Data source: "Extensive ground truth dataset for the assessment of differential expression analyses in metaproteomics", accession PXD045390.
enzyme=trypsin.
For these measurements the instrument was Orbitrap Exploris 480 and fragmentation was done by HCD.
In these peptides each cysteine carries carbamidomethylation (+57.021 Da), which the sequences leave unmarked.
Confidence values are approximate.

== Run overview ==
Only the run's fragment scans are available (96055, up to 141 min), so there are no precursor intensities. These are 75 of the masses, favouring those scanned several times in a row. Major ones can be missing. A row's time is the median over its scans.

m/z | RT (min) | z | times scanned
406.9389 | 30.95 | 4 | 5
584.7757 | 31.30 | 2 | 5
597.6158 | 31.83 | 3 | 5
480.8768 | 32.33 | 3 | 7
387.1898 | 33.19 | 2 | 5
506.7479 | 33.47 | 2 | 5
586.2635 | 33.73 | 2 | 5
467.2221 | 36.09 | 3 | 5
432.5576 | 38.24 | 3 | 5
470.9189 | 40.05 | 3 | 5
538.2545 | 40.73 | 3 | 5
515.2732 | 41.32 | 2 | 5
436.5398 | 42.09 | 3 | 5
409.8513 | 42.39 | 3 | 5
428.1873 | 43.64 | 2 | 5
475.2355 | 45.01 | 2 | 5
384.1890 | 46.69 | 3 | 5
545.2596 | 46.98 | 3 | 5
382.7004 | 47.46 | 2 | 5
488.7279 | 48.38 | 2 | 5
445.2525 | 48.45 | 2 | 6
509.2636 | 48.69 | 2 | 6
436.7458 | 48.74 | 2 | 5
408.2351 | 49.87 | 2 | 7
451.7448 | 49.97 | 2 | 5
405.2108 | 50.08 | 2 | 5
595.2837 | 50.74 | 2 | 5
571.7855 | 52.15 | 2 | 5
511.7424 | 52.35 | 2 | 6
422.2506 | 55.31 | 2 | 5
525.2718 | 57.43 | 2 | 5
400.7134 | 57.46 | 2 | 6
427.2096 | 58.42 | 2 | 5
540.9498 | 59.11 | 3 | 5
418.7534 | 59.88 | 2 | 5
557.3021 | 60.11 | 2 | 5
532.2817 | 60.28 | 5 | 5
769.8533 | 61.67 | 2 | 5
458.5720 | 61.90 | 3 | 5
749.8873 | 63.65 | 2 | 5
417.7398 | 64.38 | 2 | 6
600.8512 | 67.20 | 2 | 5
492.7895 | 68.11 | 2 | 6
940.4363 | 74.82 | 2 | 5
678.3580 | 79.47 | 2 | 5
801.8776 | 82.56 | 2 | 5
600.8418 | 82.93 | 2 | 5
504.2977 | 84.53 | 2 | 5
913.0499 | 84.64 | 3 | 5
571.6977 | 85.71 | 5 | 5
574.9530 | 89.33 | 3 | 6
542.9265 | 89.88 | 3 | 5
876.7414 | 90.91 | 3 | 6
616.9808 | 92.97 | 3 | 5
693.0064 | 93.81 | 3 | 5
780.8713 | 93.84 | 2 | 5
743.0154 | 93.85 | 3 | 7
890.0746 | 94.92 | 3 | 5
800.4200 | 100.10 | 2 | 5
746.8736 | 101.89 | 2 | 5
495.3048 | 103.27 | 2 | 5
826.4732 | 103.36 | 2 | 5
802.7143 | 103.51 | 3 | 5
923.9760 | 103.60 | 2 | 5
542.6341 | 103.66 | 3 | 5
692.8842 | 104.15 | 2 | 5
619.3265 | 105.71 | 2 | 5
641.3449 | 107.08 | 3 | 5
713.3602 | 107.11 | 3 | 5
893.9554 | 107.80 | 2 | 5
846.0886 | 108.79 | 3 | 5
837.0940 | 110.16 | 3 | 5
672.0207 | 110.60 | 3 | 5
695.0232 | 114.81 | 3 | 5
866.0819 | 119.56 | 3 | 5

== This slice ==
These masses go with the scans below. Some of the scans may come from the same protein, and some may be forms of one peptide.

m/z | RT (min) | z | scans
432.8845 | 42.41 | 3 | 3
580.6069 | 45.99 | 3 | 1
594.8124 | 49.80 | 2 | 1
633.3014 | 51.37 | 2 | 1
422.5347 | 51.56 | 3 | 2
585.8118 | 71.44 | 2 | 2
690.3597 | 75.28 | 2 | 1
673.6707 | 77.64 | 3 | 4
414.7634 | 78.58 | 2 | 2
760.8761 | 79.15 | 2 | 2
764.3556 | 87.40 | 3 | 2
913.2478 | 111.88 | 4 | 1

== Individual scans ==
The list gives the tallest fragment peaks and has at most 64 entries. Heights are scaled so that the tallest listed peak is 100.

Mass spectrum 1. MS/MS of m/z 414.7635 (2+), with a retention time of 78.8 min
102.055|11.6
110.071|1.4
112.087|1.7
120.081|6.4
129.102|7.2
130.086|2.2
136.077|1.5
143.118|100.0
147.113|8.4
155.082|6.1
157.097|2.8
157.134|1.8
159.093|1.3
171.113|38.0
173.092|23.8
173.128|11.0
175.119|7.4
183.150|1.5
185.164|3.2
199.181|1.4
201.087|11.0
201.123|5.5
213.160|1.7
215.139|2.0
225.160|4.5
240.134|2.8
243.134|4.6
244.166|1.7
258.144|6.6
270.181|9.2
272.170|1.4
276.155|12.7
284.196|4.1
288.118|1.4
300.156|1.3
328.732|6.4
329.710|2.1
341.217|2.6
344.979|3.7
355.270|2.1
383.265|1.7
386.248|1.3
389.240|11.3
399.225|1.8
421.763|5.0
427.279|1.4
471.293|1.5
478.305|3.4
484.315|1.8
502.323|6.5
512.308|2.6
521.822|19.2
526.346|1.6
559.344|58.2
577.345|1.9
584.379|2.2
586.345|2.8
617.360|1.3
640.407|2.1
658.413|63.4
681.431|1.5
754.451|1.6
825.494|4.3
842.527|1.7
Leading candidate: GLVGLLEK
ID confidence: 0.98
Source protein: phosphoserine transaminase (serC, Q1MC80, Rhizobium johnstonii)
Peak identities:
102.055|11.6 E immonium
110.071|1.4 ?
112.087|1.7 ?
120.081|6.4 ?
129.102|7.2 y1-H2O
130.086|2.2 y1-NH3
136.077|1.5 ?
143.118|100.0 a2
147.113|8.4 y1
155.082|6.1 ?
157.097|2.8 internal VG
157.134|1.8 ?
159.093|1.3 ?
171.113|38.0 b2
173.092|23.8 ?
173.128|11.0 ?
175.119|7.4 ?
183.150|1.5 ?
185.164|3.2 internal LV-CO
199.181|1.4 ?
201.087|11.0 ?
201.123|5.5 ?
213.160|1.7 internal LV
215.139|2.0 internal LE-CO
225.160|4.5 ?
240.134|2.8 ?
243.134|4.6 internal LE
244.166|1.7 ?
258.144|6.6 y2-H2O
270.181|9.2 b3
272.170|1.4 ?
276.155|12.7 y2
284.196|4.1 internal GLL
288.118|1.4 ?
300.156|1.3 ?
328.732|6.4 ?
329.710|2.1 y6++
341.217|2.6 ?
344.979|3.7 ?
355.270|2.1 ?
383.265|1.7 internal LVGL
386.248|1.3 y7++
389.240|11.3 y3
399.225|1.8 ?
421.763|5.0 ?
427.279|1.4 ?
471.293|1.5 ?
478.305|3.4 ?
484.315|1.8 y4-H2O
502.323|6.5 y4
512.308|2.6 ?
521.822|19.2 ?
526.346|1.6 ?
559.344|58.2 y5
577.345|1.9 ?
584.379|2.2 ?
586.345|2.8 ?
617.360|1.3 ?
640.407|2.1 y6-H2O
658.413|63.4 y6
681.431|1.5 ?
754.451|1.6 ?
825.494|4.3 ?
842.527|1.7 ?

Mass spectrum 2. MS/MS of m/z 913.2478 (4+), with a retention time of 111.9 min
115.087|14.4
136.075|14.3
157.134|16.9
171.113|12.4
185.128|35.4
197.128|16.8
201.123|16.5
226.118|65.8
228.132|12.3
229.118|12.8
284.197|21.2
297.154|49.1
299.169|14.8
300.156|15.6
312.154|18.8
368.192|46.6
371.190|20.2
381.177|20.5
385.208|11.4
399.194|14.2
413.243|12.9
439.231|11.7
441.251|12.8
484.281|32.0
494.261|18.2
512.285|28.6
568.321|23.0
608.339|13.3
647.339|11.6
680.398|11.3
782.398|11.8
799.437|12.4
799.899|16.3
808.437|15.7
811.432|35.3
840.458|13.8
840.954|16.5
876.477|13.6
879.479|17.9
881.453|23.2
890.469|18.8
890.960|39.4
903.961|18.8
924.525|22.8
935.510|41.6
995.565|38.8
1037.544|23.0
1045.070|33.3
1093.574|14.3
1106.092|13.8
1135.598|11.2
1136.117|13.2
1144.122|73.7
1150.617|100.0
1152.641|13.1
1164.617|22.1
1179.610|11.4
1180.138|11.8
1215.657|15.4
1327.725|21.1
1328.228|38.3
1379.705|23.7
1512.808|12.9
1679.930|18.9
Leading candidate: no peptide assigned

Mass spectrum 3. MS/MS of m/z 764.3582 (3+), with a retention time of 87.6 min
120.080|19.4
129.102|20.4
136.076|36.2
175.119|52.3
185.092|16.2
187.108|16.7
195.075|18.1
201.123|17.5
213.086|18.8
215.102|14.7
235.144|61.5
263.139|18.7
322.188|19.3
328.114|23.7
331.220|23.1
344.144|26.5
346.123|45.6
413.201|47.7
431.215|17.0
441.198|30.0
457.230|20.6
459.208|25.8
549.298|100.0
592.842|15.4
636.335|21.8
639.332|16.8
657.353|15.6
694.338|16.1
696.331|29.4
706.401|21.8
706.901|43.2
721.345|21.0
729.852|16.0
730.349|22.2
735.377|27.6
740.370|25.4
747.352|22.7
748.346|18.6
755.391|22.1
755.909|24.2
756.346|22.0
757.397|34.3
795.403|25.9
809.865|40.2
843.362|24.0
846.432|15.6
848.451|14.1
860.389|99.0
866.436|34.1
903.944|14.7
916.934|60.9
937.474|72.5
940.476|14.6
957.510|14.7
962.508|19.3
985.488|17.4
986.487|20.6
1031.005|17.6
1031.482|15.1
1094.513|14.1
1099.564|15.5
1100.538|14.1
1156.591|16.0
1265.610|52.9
Leading candidate: ETDIITCAACGHNLGTMASIR
ID confidence: 0.99
Source protein: Uncharacterized protein (RL2820, Q1MFG4, Rhizobium johnstonii)
Peak identities:
120.080|19.4 ?
129.102|20.4 ?
136.076|36.2 ?
175.119|52.3 y1
185.092|16.2 ?
187.108|16.7 ?
195.075|18.1 ?
201.123|17.5 ?
213.086|18.8 b2-H2O
215.102|14.7 ?
235.144|61.5 ?
263.139|18.7 ?
322.188|19.3 ?
328.114|23.7 b3-H2O
331.220|23.1 ?
344.144|26.5 ?
346.123|45.6 b3
413.201|47.7 ?
431.215|17.0 a4
441.198|30.0 b4-H2O
457.230|20.6 ?
459.208|25.8 b4
549.298|100.0 ?
592.842|15.4 ?
636.335|21.8 ?
639.332|16.8 ?
657.353|15.6 ?
694.338|16.1 y13++
696.331|29.4 ?
706.401|21.8 ?
706.901|43.2 ?
721.345|21.0 y14-NH3++
729.852|16.0 y14++
730.349|22.2 y14++ 13C
735.377|27.6 y7
740.370|25.4 ?
747.352|22.7 ?
748.346|18.6 ?
755.391|22.1 ?
755.909|24.2 ?
756.346|22.0 ?
757.397|34.3 ?
795.403|25.9 ?
809.865|40.2 y15++
843.362|24.0 ?
846.432|15.6 ?
848.451|14.1 y8
860.389|99.0 y16++
866.436|34.1 ?
903.944|14.7 ?
916.934|60.9 y17++
937.474|72.5 ?
940.476|14.6 ?
957.510|14.7 ?
962.508|19.3 y9
985.488|17.4 ?
986.487|20.6 ?
1031.005|17.6 ?
1031.482|15.1 ?
1094.513|14.1 ?
1099.564|15.5 y10
1100.538|14.1 ?
1156.591|16.0 y11
1265.610|52.9 ?
Likely co-fragmented peptide: DVELLSIPEAERR/2 at m/z 763.91, with b2 at 215.102, y2 at 331.220, b3 at 344.144, b4 at 457.230, y6 at 757.397, y8 at 957.510

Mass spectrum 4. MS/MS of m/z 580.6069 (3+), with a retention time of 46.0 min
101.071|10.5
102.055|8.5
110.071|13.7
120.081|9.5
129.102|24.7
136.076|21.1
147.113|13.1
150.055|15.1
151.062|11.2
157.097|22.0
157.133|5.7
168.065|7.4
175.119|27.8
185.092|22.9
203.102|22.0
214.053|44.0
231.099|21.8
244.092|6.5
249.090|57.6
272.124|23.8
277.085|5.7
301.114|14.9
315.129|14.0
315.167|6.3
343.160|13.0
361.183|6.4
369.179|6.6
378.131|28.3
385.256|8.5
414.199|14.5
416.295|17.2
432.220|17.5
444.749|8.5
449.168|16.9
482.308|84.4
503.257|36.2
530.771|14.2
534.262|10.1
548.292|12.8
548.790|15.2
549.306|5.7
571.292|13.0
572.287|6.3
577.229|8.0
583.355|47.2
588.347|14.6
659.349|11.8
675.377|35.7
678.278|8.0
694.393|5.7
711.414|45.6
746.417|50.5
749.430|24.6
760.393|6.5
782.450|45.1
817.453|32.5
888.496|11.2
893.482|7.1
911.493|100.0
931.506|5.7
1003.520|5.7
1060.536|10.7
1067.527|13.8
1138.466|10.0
Leading candidate: YSTAHGAYETGVAAADR
ID confidence: 0.85
Other possibilities: something unlisted [0.15]
Source protein: Tryptophan 2-monooxygenase (pRL110538, Q1M5J8, Rhizobium johnstonii)
Peak identities:
101.071|10.5 ?
102.055|8.5 E immonium
110.071|13.7 H immonium
120.081|9.5 ?
129.102|24.7 ?
136.076|21.1 Y immonium
147.113|13.1 ?
150.055|15.1 ?
151.062|11.2 ?
157.097|22.0 ?
157.133|5.7 ?
168.065|7.4 ?
175.119|27.8 y1
185.092|22.9 ?
203.102|22.0 ?
214.053|44.0 ?
231.099|21.8 ?
244.092|6.5 ?
249.090|57.6 ?
272.124|23.8 ?
277.085|5.7 ?
301.114|14.9 ?
315.129|14.0 ?
315.167|6.3 ?
343.160|13.0 ?
361.183|6.4 y3
369.179|6.6 ?
378.131|28.3 ?
385.256|8.5 ?
414.199|14.5 ?
416.295|17.2 ?
432.220|17.5 y4
444.749|8.5 ?
449.168|16.9 ?
482.308|84.4 ?
503.257|36.2 y5
530.771|14.2 ?
534.262|10.1 ?
548.292|12.8 ?
548.790|15.2 ?
549.306|5.7 ?
571.292|13.0 ?
572.287|6.3 ?
577.229|8.0 ?
583.355|47.2 ?
588.347|14.6 ?
659.349|11.8 y7
675.377|35.7 ?
678.278|8.0 ?
694.393|5.7 ?
711.414|45.6 ?
746.417|50.5 ?
749.430|24.6 ?
760.393|6.5 y8
782.450|45.1 ?
817.453|32.5 ?
888.496|11.2 ?
893.482|7.1 ?
911.493|100.0 ?
931.506|5.7 ?
1003.520|5.7 ?
1060.536|10.7 ?
1067.527|13.8 ?
1138.466|10.0 ?
Likely co-fragmented peptide: TM(+15.99)EAQTPPIR/2 at m/z 580.29, with b2 at 249.090, b3 at 378.131, y3 at 385.256, b4 at 449.168, y4 at 482.308, b5 at 577.229, y5 at 583.355, b6 at 678.278, y6 at 711.414, y7 at 782.450, y8 at 911.493

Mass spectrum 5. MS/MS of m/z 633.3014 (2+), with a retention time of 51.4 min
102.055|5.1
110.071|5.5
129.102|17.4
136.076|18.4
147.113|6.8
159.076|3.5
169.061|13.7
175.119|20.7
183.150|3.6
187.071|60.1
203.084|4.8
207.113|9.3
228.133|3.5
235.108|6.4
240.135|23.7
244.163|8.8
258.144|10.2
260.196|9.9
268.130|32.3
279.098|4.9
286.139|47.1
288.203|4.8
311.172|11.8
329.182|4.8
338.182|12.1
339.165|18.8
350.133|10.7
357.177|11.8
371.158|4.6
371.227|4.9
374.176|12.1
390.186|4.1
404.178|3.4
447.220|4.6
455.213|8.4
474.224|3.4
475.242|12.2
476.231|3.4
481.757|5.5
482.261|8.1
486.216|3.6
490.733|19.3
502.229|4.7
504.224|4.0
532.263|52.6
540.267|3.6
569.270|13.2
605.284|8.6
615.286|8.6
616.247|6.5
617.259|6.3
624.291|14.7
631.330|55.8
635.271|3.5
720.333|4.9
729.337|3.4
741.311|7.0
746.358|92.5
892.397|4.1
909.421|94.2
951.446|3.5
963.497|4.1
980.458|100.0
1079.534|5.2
Leading candidate: EGVAYDVGHYR
ID confidence: 0.99
Source protein: phosphoserine transaminase (serC, Q1MC80, Rhizobium johnstonii)
Peak identities:
102.055|5.1 a1
110.071|5.5 H immonium
129.102|17.4 ?
136.076|18.4 Y immonium
147.113|6.8 ?
159.076|3.5 a2
169.061|13.7 b2-H2O
175.119|20.7 y1
183.150|3.6 ?
187.071|60.1 b2
203.084|4.8 ?
207.113|9.3 internal AY-CO
228.133|3.5 internal GVA
235.108|6.4 internal AY
240.135|23.7 ?
244.163|8.8 ?
258.144|10.2 a3
260.196|9.9 ?
268.130|32.3 b3-H2O
279.098|4.9 internal YD
286.139|47.1 b3
288.203|4.8 ?
311.172|11.8 ?
329.182|4.8 a4
338.182|12.1 y2
339.165|18.8 b4-H2O
350.133|10.7 internal AYD
357.177|11.8 b4
371.158|4.6 ?
371.227|4.9 ?
374.176|12.1 ?
390.186|4.1 ?
404.178|3.4 ?
447.220|4.6 ?
455.213|8.4 y7++
474.224|3.4 ?
475.242|12.2 y3
476.231|3.4 ?
481.757|5.5 ?
482.261|8.1 ?
486.216|3.6 ?
490.733|19.3 y8++
502.229|4.7 b5-H2O
504.224|4.0 ?
532.263|52.6 y4
540.267|3.6 y9++
569.270|13.2 ?
605.284|8.6 ?
615.286|8.6 ?
616.247|6.5 ?
617.259|6.3 b6-H2O
624.291|14.7 prec-H2O++
631.330|55.8 y5
635.271|3.5 b6
720.333|4.9 ?
729.337|3.4 y6-NH3
741.311|7.0 ?
746.358|92.5 y6
892.397|4.1 y7-NH3
909.421|94.2 y7
951.446|3.5 ?
963.497|4.1 ?
980.458|100.0 y8
1079.534|5.2 y9

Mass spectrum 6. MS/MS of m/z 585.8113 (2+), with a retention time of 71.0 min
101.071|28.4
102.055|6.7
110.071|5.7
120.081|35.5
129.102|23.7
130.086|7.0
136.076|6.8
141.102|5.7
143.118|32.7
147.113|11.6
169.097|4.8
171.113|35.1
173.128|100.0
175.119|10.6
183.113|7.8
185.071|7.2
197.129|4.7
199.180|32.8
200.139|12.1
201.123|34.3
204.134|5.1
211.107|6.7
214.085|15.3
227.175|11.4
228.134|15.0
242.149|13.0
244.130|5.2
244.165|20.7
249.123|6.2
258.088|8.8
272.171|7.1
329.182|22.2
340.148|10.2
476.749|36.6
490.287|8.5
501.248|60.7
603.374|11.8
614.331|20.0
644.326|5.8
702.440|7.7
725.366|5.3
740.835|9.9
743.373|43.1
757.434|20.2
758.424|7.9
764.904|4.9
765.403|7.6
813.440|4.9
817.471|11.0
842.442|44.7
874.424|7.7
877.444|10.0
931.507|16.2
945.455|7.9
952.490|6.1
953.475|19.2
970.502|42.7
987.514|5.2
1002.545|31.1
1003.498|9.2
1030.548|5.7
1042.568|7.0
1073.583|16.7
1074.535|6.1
Leading candidate: TVQVELPCPK
ID confidence: 0.99
Source protein: Uncharacterized protein (RL2820, Q1MFG4, Rhizobium johnstonii)
Peak identities:
101.071|28.4 Q immonium
102.055|6.7 E immonium
110.071|5.7 ?
120.081|35.5 ?
129.102|23.7 y1-H2O
130.086|7.0 y1-NH3
136.076|6.8 ?
141.102|5.7 ?
143.118|32.7 ?
147.113|11.6 y1
169.097|4.8 ?
171.113|35.1 ?
173.128|100.0 a2
175.119|10.6 ?
183.113|7.8 b2-H2O
185.071|7.2 ?
197.129|4.7 ?
199.180|32.8 ?
200.139|12.1 internal VQ-CO
201.123|34.3 b2
204.134|5.1 ?
211.107|6.7 ?
214.085|15.3 ?
227.175|11.4 ?
228.134|15.0 internal VQ
242.149|13.0 ?
244.130|5.2 ?
244.165|20.7 y2
249.123|6.2 ?
258.088|8.8 internal PC
272.171|7.1 ?
329.182|22.2 b3
340.148|10.2 ?
476.749|36.6 y8-H2O++
490.287|8.5 ?
501.248|60.7 y4
603.374|11.8 ?
614.331|20.0 y5
644.326|5.8 ?
702.440|7.7 ?
725.366|5.3 y6-H2O
740.835|9.9 ?
743.373|43.1 y6
757.434|20.2 ?
758.424|7.9 ?
764.904|4.9 ?
765.403|7.6 ?
813.440|4.9 ?
817.471|11.0 ?
842.442|44.7 y7
874.424|7.7 ?
877.444|10.0 ?
931.507|16.2 ?
945.455|7.9 ?
952.490|6.1 y8-H2O
953.475|19.2 y8-NH3
970.502|42.7 y8
987.514|5.2 ?
1002.545|31.1 ?
1003.498|9.2 ?
1030.548|5.7 ?
1042.568|7.0 ?
1073.583|16.7 ?
1074.535|6.1 ?

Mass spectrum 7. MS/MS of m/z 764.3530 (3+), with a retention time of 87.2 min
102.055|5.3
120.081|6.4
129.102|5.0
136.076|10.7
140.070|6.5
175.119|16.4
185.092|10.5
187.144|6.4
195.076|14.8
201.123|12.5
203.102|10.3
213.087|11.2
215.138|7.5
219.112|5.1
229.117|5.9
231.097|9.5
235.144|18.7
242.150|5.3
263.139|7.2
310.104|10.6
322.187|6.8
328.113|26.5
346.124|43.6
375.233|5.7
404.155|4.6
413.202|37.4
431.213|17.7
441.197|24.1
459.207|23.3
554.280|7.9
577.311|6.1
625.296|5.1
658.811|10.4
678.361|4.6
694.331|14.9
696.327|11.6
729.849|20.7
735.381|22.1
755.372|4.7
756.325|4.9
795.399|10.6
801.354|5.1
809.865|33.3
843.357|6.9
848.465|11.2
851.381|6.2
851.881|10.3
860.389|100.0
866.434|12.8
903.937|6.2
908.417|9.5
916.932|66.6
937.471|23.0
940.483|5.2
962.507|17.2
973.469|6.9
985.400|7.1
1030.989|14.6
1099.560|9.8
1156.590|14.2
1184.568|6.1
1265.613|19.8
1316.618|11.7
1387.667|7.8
The same precursor as scan 3 and at about the same time. Shared peaks include that scan's y9, y10, y11, y13++, y14++, y15++, y16++ and y17++.
Leading candidate: ETDIITCAACGHNLGTMASIR
ID confidence: 0.99
Source protein: Uncharacterized protein (RL2820, Q1MFG4, Rhizobium johnstonii)
Peak identities:
102.055|5.3 a1
120.081|6.4 ?
129.102|5.0 ?
136.076|10.7 ?
140.070|6.5 ?
175.119|16.4 y1
185.092|10.5 ?
187.144|6.4 internal IT-CO
195.076|14.8 ?
201.123|12.5 internal SI
203.102|10.3 a2
213.087|11.2 b2-H2O
215.138|7.5 internal IT
219.112|5.1 ?
229.117|5.9 internal DI
231.097|9.5 b2
235.144|18.7 ?
242.150|5.3 ?
263.139|7.2 ?
310.104|10.6 ?
322.187|6.8 ?
328.113|26.5 b3-H2O
346.124|43.6 b3
375.233|5.7 y3
404.155|4.6 ?
413.202|37.4 ?
431.213|17.7 a4
441.197|24.1 b4-H2O
459.207|23.3 b4
554.280|7.9 b5-H2O
577.311|6.1 y5
625.296|5.1 ?
658.811|10.4 y12++
678.361|4.6 y6
694.331|14.9 y13++
696.327|11.6 ?
729.849|20.7 y14++
735.381|22.1 y7
755.372|4.7 ?
756.325|4.9 ?
795.399|10.6 ?
801.354|5.1 y15-NH3++
809.865|33.3 y15++
843.357|6.9 ?
848.465|11.2 y8
851.381|6.2 y16-H2O++
851.881|10.3 y16-NH3++
860.389|100.0 y16++
866.434|12.8 ?
903.937|6.2 ?
908.417|9.5 y17-NH3++
916.932|66.6 y17++
937.471|23.0 ?
940.483|5.2 ?
962.507|17.2 y9
973.469|6.9 y18++
985.400|7.1 ?
1030.989|14.6 y19++
1099.560|9.8 y10
1156.590|14.2 y11
1184.568|6.1 ?
1265.613|19.8 ?
1316.618|11.7 y12
1387.667|7.8 ?

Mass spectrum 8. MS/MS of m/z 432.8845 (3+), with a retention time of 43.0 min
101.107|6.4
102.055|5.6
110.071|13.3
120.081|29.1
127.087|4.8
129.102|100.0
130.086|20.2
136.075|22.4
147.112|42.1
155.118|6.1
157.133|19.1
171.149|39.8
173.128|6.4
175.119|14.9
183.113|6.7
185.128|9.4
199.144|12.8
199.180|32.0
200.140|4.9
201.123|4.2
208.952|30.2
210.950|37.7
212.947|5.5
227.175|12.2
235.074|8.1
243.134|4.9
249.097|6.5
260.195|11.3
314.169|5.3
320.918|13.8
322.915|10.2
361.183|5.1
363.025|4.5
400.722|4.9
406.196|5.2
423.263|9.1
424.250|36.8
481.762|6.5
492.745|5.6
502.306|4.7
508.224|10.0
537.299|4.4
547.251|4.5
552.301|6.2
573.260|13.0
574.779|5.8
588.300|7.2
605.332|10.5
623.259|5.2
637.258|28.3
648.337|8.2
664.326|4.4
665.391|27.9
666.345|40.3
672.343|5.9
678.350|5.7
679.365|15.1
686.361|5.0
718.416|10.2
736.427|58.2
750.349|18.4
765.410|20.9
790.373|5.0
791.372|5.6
Leading candidate: unidentified
Part of the spectrum fits: KALEYLK/2 at m/z 432.76, with y1 at 147.112, b2 at 200.140, y2 at 260.195, y3 at 423.263, y4 at 552.301, b5 at 605.332, y5 at 665.391, b6 at 718.416, y6 at 736.427

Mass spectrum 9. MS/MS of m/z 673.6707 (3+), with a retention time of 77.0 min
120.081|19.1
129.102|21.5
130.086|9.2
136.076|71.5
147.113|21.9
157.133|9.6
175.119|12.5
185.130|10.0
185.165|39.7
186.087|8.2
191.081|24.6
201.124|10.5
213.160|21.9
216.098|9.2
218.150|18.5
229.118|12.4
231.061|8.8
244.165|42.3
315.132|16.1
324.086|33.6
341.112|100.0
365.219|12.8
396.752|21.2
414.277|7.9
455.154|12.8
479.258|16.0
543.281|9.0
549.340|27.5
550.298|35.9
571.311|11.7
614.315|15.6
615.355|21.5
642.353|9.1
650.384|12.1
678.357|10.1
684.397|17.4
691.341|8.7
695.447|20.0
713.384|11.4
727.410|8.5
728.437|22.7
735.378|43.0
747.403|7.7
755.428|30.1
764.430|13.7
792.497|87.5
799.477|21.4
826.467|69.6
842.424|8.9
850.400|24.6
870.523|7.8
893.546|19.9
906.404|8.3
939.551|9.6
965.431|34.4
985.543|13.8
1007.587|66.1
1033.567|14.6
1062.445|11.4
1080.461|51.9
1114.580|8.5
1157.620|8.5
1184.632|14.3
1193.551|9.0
Leading candidate: IVDKDIAALDDDGQANFAK
ID confidence: 0.99
Source protein: phosphoserine transaminase (serC, Q1MC80, Rhizobium johnstonii)
Peak identities:
120.081|19.1 F immonium
129.102|21.5 y1-H2O
130.086|9.2 y1-NH3
136.076|71.5 ?
147.113|21.9 y1
157.133|9.6 ?
175.119|12.5 ?
185.130|10.0 ?
185.165|39.7 a2
186.087|8.2 ?
191.081|24.6 ?
201.124|10.5 y2-NH3
213.160|21.9 b2
216.098|9.2 ?
218.150|18.5 y2
229.118|12.4 ?
231.061|8.8 ?
244.165|42.3 ?
315.132|16.1 ?
324.086|33.6 ?
341.112|100.0 ?
365.219|12.8 y3
396.752|21.2 ?
414.277|7.9 ?
455.154|12.8 ?
479.258|16.0 y4
543.281|9.0 ?
549.340|27.5 ?
550.298|35.9 y5
571.311|11.7 b5
614.315|15.6 ?
615.355|21.5 ?
642.353|9.1 ?
650.384|12.1 ?
678.357|10.1 y6
684.397|17.4 b6
691.341|8.7 ?
695.447|20.0 ?
713.384|11.4 ?
727.410|8.5 ?
728.437|22.7 ?
735.378|43.0 y7
747.403|7.7 ?
755.428|30.1 b7
764.430|13.7 ?
792.497|87.5 ?
799.477|21.4 ?
826.467|69.6 b8
842.424|8.9 ?
850.400|24.6 y8
870.523|7.8 ?
893.546|19.9 ?
906.404|8.3 ?
939.551|9.6 b9
965.431|34.4 y9
985.543|13.8 ?
1007.587|66.1 ?
1033.567|14.6 ?
1062.445|11.4 y10-H2O
1080.461|51.9 y10
1114.580|8.5 ?
1157.620|8.5 ?
1184.632|14.3 ?
1193.551|9.0 y11

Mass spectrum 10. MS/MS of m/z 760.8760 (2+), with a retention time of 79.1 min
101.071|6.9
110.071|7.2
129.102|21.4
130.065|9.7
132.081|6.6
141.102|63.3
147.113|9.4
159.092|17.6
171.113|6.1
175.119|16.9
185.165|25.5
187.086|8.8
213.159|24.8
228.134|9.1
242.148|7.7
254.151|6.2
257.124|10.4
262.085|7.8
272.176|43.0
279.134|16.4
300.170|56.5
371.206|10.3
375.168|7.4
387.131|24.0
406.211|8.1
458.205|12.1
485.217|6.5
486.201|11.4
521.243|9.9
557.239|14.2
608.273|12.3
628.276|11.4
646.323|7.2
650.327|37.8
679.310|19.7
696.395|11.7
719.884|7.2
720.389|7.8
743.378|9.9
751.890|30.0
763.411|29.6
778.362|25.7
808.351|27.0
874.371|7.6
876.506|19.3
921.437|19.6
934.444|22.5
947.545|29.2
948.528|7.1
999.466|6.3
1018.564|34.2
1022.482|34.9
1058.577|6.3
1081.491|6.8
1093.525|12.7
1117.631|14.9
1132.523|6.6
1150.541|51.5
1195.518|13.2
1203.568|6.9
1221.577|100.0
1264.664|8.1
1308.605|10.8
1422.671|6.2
Leading candidate: IWAGATIEASDMQK
ID confidence: 0.99
Source protein: phosphoserine transaminase (serC, Q1MC80, Rhizobium johnstonii)
Peak identities:
101.071|6.9 Q immonium
110.071|7.2 ?
129.102|21.4 y1-H2O
130.065|9.7 ?
132.081|6.6 ?
141.102|63.3 ?
147.113|9.4 y1
159.092|17.6 W immonium
171.113|6.1 ?
175.119|16.9 ?
185.165|25.5 ?
187.086|8.8 ?
213.159|24.8 ?
228.134|9.1 ?
242.148|7.7 ?
254.151|6.2 ?
257.124|10.4 ?
262.085|7.8 ?
272.176|43.0 a2
279.134|16.4 ?
300.170|56.5 b2
371.206|10.3 b3
375.168|7.4 ?
387.131|24.0 ?
406.211|8.1 y3
458.205|12.1 ?
485.217|6.5 ?
486.201|11.4 ?
521.243|9.9 y4
557.239|14.2 ?
608.273|12.3 y5
628.276|11.4 ?
646.323|7.2 ?
650.327|37.8 ?
679.310|19.7 y6
696.395|11.7 ?
719.884|7.2 ?
720.389|7.8 ?
743.378|9.9 ?
751.890|30.0 ?
763.411|29.6 ?
778.362|25.7 ?
808.351|27.0 y7
874.371|7.6 ?
876.506|19.3 ?
921.437|19.6 y8
934.444|22.5 ?
947.545|29.2 ?
948.528|7.1 ?
999.466|6.3 ?
1018.564|34.2 ?
1022.482|34.9 y9
1058.577|6.3 ?
1081.491|6.8 ?
1093.525|12.7 y10
1117.631|14.9 ?
1132.523|6.6 y11-H2O
1150.541|51.5 y11
1195.518|13.2 ?
1203.568|6.9 y12-H2O
1221.577|100.0 y12
1264.664|8.1 ?
1308.605|10.8 ?
1422.671|6.2 ?

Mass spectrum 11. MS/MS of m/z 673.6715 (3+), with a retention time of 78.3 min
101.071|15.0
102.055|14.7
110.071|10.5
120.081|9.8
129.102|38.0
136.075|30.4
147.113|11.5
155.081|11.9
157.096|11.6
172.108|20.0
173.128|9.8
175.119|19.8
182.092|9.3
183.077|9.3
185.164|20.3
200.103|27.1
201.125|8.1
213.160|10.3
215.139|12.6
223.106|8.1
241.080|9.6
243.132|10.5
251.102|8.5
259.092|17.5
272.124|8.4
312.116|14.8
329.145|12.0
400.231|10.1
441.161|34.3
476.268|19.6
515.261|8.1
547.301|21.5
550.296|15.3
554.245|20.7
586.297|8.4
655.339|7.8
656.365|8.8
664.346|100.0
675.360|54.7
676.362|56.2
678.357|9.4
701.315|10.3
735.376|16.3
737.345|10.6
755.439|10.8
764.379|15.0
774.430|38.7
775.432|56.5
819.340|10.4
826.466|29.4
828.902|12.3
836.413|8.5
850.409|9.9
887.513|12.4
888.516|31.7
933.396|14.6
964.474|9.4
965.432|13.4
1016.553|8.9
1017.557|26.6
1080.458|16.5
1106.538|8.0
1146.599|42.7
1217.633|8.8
The same precursor as scan 9. The peaks in common include scan 9's b8, y1, y5, y6, y7, y8, y9 and y10.
Leading candidate: IVDKDIAALDDDGQANFAK
ID confidence: 0.99
Source protein: phosphoserine transaminase (serC, Q1MC80, Rhizobium johnstonii)
Peak identities:
101.071|15.0 Q immonium
102.055|14.7 ?
110.071|10.5 ?
120.081|9.8 F immonium
129.102|38.0 y1-H2O
136.075|30.4 ?
147.113|11.5 y1
155.081|11.9 ?
157.096|11.6 ?
172.108|20.0 ?
173.128|9.8 ?
175.119|19.8 ?
182.092|9.3 ?
183.077|9.3 ?
185.164|20.3 a2
200.103|27.1 ?
201.125|8.1 y2-NH3
213.160|10.3 b2
215.139|12.6 ?
223.106|8.1 ?
241.080|9.6 ?
243.132|10.5 ?
251.102|8.5 ?
259.092|17.5 ?
272.124|8.4 ?
312.116|14.8 ?
329.145|12.0 ?
400.231|10.1 ?
441.161|34.3 ?
476.268|19.6 ?
515.261|8.1 ?
547.301|21.5 ?
550.296|15.3 y5
554.245|20.7 ?
586.297|8.4 ?
655.339|7.8 ?
656.365|8.8 ?
664.346|100.0 ?
675.360|54.7 ?
676.362|56.2 ?
678.357|9.4 y6
701.315|10.3 ?
735.376|16.3 y7
737.345|10.6 ?
755.439|10.8 ?
764.379|15.0 ?
774.430|38.7 ?
775.432|56.5 ?
819.340|10.4 ?
826.466|29.4 b8
828.902|12.3 ?
836.413|8.5 ?
850.409|9.9 y8
887.513|12.4 ?
888.516|31.7 ?
933.396|14.6 ?
964.474|9.4 ?
965.432|13.4 y9
1016.553|8.9 ?
1017.557|26.6 ?
1080.458|16.5 y10
1106.538|8.0 ?
1146.599|42.7 ?
1217.633|8.8 ?
Likely co-fragmented peptide: QAEELVQAGLMR/2 at m/z 672.85, with y1 at 175.119, b2 at 200.103, b3 at 329.145, y4 at 476.268, y5 at 547.301, y6 at 675.360, y7 at 774.430, y8 at 887.513, y9 at 1016.553

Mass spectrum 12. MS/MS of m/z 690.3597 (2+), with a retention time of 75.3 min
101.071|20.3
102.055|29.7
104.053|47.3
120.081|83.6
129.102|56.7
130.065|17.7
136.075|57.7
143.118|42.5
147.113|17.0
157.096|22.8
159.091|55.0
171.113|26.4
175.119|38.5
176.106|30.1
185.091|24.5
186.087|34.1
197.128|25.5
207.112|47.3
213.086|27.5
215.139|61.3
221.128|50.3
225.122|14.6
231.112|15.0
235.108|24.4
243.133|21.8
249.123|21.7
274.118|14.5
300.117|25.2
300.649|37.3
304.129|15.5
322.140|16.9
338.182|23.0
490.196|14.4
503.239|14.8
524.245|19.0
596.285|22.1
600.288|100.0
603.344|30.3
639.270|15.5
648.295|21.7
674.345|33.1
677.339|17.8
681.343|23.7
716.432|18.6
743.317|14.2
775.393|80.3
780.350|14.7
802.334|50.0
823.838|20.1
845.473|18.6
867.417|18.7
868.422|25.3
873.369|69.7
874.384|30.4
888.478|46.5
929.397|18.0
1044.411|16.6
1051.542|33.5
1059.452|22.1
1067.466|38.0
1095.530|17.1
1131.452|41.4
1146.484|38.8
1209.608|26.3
Leading candidate: AVGTYITGAELER
ID confidence: 0.99
Source protein: Tryptophan 2-monooxygenase (pRL110538, Q1M5J8, Rhizobium johnstonii)
Peak identities:
101.071|20.3 ?
102.055|29.7 E immonium
104.053|47.3 ?
120.081|83.6 ?
129.102|56.7 ?
130.065|17.7 ?
136.075|57.7 Y immonium
143.118|42.5 a2
147.113|17.0 ?
157.096|22.8 ?
159.091|55.0 ?
171.113|26.4 b2
175.119|38.5 y1
176.106|30.1 ?
185.091|24.5 ?
186.087|34.1 ?
197.128|25.5 ?
207.112|47.3 ?
213.086|27.5 ?
215.139|61.3 ?
221.128|50.3 ?
225.122|14.6 ?
231.112|15.0 ?
235.108|24.4 ?
243.133|21.8 ?
249.123|21.7 ?
274.118|14.5 ?
300.117|25.2 ?
300.649|37.3 ?
304.129|15.5 internal GTY-H2O
322.140|16.9 internal GTY
338.182|23.0 ?
490.196|14.4 ?
503.239|14.8 ?
524.245|19.0 ?
596.285|22.1 ?
600.288|100.0 ?
603.344|30.3 ?
639.270|15.5 ?
648.295|21.7 ?
674.345|33.1 y6
677.339|17.8 ?
681.343|23.7 ?
716.432|18.6 ?
743.317|14.2 ?
775.393|80.3 y7
780.350|14.7 ?
802.334|50.0 ?
823.838|20.1 ?
845.473|18.6 ?
867.417|18.7 ?
868.422|25.3 ?
873.369|69.7 ?
874.384|30.4 ?
888.478|46.5 y8
929.397|18.0 ?
1044.411|16.6 ?
1051.542|33.5 y9
1059.452|22.1 ?
1067.466|38.0 ?
1095.530|17.1 ?
1131.452|41.4 ?
1146.484|38.8 ?
1209.608|26.3 y11

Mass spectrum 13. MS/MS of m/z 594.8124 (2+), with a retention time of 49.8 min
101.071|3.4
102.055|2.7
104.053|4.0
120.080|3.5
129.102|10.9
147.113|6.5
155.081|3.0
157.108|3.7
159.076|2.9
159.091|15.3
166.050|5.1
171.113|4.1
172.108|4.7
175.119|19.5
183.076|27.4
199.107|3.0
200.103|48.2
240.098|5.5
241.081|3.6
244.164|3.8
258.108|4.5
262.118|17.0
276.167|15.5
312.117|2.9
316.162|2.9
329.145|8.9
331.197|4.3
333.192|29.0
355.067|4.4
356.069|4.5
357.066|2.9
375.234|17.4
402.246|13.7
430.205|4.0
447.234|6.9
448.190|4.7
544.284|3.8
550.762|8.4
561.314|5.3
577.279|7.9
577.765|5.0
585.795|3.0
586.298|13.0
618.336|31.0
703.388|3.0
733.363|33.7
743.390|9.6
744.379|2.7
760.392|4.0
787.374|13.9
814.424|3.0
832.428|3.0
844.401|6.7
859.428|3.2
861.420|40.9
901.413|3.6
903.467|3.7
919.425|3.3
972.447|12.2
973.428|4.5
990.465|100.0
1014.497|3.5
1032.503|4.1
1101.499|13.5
Leading candidate: GAAMVLEDARR
ID confidence: 0.45
Other possibilities: RGLTPAMEGTR [0.10]; something unlisted [0.45]
Source protein: Choline dehydrogenase (A4A59_08540, A0A154IS22, Rhizobium leguminosarum), if the peptide is right
Peak identities (top candidate):
101.071|3.4 a2
102.055|2.7 E immonium
104.053|4.0 M immonium
120.080|3.5 ?
129.102|10.9 ?
147.113|6.5 ?
155.081|3.0 ?
157.108|3.7 y1-H2O
159.076|2.9 ?
159.091|15.3 ?
166.050|5.1 ?
171.113|4.1 ?
172.108|4.7 a3
175.119|19.5 y1
183.076|27.4 ?
199.107|3.0 ?
200.103|48.2 b3
240.098|5.5 ?
241.081|3.6 ?
244.164|3.8 ?
258.108|4.5 ?
262.118|17.0 ?
276.167|15.5 ?
312.117|2.9 ?
316.162|2.9 ?
329.145|8.9 ?
331.197|4.3 ?
333.192|29.0 ?
355.067|4.4 ?
356.069|4.5 ?
357.066|2.9 ?
375.234|17.4 ?
402.246|13.7 ?
430.205|4.0 b5
447.234|6.9 ?
448.190|4.7 ?
544.284|3.8 ?
550.762|8.4 ?
561.314|5.3 ?
577.279|7.9 ?
577.765|5.0 ?
585.795|3.0 prec-H2O++
586.298|13.0 prec-NH3++
618.336|31.0 ?
703.388|3.0 ?
733.363|33.7 ?
743.390|9.6 ?
744.379|2.7 ?
760.392|4.0 ?
787.374|13.9 b8
814.424|3.0 ?
832.428|3.0 ?
844.401|6.7 ?
859.428|3.2 ?
861.420|40.9 ?
901.413|3.6 ?
903.467|3.7 ?
919.425|3.3 ?
972.447|12.2 ?
973.428|4.5 ?
990.465|100.0 ?
1014.497|3.5 b10
1032.503|4.1 ?
1101.499|13.5 ?
Likely co-fragmented peptide: AQEQDGWVTR/2 at m/z 595.28, with y2 at 276.167, b3 at 329.145, y3 at 375.234, y4 at 561.314, y5 at 618.336, y6 at 733.363, y7 at 861.420, y8 at 990.465

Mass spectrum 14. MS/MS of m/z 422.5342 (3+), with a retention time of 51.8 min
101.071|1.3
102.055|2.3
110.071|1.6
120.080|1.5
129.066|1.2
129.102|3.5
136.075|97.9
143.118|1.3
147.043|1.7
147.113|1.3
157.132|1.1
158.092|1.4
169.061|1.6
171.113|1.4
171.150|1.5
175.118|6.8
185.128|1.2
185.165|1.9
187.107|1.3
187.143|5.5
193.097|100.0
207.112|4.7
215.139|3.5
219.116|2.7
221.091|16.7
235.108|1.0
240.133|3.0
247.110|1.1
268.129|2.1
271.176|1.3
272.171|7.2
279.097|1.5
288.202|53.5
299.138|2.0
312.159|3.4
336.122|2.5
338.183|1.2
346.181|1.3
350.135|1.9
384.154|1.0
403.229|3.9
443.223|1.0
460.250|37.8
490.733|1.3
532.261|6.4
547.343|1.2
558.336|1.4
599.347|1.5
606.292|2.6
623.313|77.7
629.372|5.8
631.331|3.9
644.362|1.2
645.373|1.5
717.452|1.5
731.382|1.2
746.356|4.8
The same neutral mass as scan 5, in a different charge state and at about the same time. Recurring here: that scan's y1, y2, y4, y5, y6 and y8++.
Leading candidate: EGVAYDVGHYR
ID confidence: 0.99
Source protein: phosphoserine transaminase (serC, Q1MC80, Rhizobium johnstonii)
Peak identities:
101.071|1.3 ?
102.055|2.3 a1
110.071|1.6 H immonium
120.080|1.5 ?
129.066|1.2 ?
129.102|3.5 ?
136.075|97.9 Y immonium
143.118|1.3 ?
147.043|1.7 ?
147.113|1.3 ?
157.132|1.1 ?
158.092|1.4 y1-NH3
169.061|1.6 b2-H2O
171.113|1.4 ?
171.150|1.5 ?
175.118|6.8 y1
185.128|1.2 ?
185.165|1.9 ?
187.107|1.3 ?
187.143|5.5 ?
193.097|100.0 ?
207.112|4.7 ?
215.139|3.5 ?
219.116|2.7 ?
221.091|16.7 ?
235.108|1.0 ?
240.133|3.0 ?
247.110|1.1 ?
268.129|2.1 b3-H2O
271.176|1.3 ?
272.171|7.2 ?
279.097|1.5 ?
288.202|53.5 ?
299.138|2.0 ?
312.159|3.4 ?
336.122|2.5 ?
338.183|1.2 y2
346.181|1.3 ?
350.135|1.9 internal AYD
384.154|1.0 ?
403.229|3.9 ?
443.223|1.0 ?
460.250|37.8 ?
490.733|1.3 y8++
532.261|6.4 y4
547.343|1.2 ?
558.336|1.4 ?
599.347|1.5 ?
606.292|2.6 ?
623.313|77.7 ?
629.372|5.8 ?
631.331|3.9 y5
644.362|1.2 ?
645.373|1.5 ?
717.452|1.5 ?
731.382|1.2 ?
746.356|4.8 y6

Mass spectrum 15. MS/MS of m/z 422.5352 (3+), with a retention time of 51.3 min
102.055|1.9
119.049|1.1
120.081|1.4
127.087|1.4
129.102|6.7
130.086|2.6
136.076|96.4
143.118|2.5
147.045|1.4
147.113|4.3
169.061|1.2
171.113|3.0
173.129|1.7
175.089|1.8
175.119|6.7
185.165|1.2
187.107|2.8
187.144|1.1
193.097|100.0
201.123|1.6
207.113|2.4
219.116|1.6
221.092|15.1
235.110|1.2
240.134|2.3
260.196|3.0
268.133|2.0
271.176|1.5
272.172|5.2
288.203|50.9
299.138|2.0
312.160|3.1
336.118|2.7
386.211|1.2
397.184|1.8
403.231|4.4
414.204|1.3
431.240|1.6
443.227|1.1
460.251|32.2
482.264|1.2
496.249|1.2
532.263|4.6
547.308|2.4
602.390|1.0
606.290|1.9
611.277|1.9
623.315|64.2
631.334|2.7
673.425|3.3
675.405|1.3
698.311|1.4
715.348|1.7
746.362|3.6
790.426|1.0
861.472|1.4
Same precursor as scan 14 and at about the same time. The peaks in common include that scan's y1, y4, y5 and y6.
Leading candidate: EGVAYDVGHYR
ID confidence: 0.90
Source protein: phosphoserine transaminase (serC, Q1MC80, Rhizobium johnstonii)
Peak identities:
102.055|1.9 a1
119.049|1.1 ?
120.081|1.4 ?
127.087|1.4 ?
129.102|6.7 ?
130.086|2.6 ?
136.076|96.4 Y immonium
143.118|2.5 ?
147.045|1.4 ?
147.113|4.3 ?
169.061|1.2 b2-H2O
171.113|3.0 ?
173.129|1.7 ?
175.089|1.8 ?
175.119|6.7 y1
185.165|1.2 ?
187.107|2.8 ?
187.144|1.1 ?
193.097|100.0 ?
201.123|1.6 ?
207.113|2.4 ?
219.116|1.6 ?
221.092|15.1 ?
235.110|1.2 ?
240.134|2.3 ?
260.196|3.0 ?
268.133|2.0 b3-H2O
271.176|1.5 ?
272.172|5.2 ?
288.203|50.9 ?
299.138|2.0 ?
312.160|3.1 ?
336.118|2.7 ?
386.211|1.2 ?
397.184|1.8 ?
403.231|4.4 ?
414.204|1.3 ?
431.240|1.6 ?
443.227|1.1 ?
460.251|32.2 ?
482.264|1.2 ?
496.249|1.2 ?
532.263|4.6 y4
547.308|2.4 ?
602.390|1.0 ?
606.290|1.9 ?
611.277|1.9 ?
623.315|64.2 ?
631.334|2.7 y5
673.425|3.3 ?
675.405|1.3 ?
698.311|1.4 ?
715.348|1.7 ?
746.362|3.6 y6
790.426|1.0 ?
861.472|1.4 ?
Likely co-fragmented peptide: QREVDSLADKASEIK/4 at m/z 422.98, with y1 at 147.113, y2 at 260.196, y5 at 547.308, y6 at 675.405, y7 at 790.426, y8 at 861.472

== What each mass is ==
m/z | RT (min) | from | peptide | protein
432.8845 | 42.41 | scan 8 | unassigned | -
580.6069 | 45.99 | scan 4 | YSTAHGAYETGVAAADR | Tryptophan 2-monooxygenase (Q1M5J8)
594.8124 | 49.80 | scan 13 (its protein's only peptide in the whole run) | GAAMVLEDARR (only a guess) | Choline dehydrogenase (A0A154IS22), if the peptide is right (rests on one peptide)
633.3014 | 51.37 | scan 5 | EGVAYDVGHYR | serC
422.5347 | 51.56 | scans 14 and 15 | EGVAYDVGHYR | serC
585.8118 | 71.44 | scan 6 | TVQVELPCPK | Uncharacterized protein (Q1MFG4)
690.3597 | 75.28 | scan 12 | AVGTYITGAELER | Tryptophan 2-monooxygenase (Q1M5J8)
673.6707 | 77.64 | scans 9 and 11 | IVDKDIAALDDDGQANFAK | serC
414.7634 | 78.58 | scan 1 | GLVGLLEK | serC
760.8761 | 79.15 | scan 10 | IWAGATIEASDMQK | serC
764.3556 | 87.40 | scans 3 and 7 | ETDIITCAACGHNLGTMASIR | Uncharacterized protein (Q1MFG4)
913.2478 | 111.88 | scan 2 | unassigned | -

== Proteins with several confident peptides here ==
- Scans 1, 5, 9, 10, 11, 14 and 15: 4 peptides of phosphoserine transaminase (serC, Q1MC80, Rhizobium johnstonii). These scans cover residues 313-350 and 358-371 of its 392 residues.
- Scans 3, 6 and 7: 2 peptides of Uncharacterized protein (RL2820, Q1MFG4, Rhizobium johnstonii). These scans cover residues 16-25 and 40-60 of its 80 residues.
- Scans 4 and 12: 2 peptides of Tryptophan 2-monooxygenase (pRL110538, Q1M5J8, Rhizobium johnstonii). These scans cover residues 151-163 and 398-414 of its 420 residues.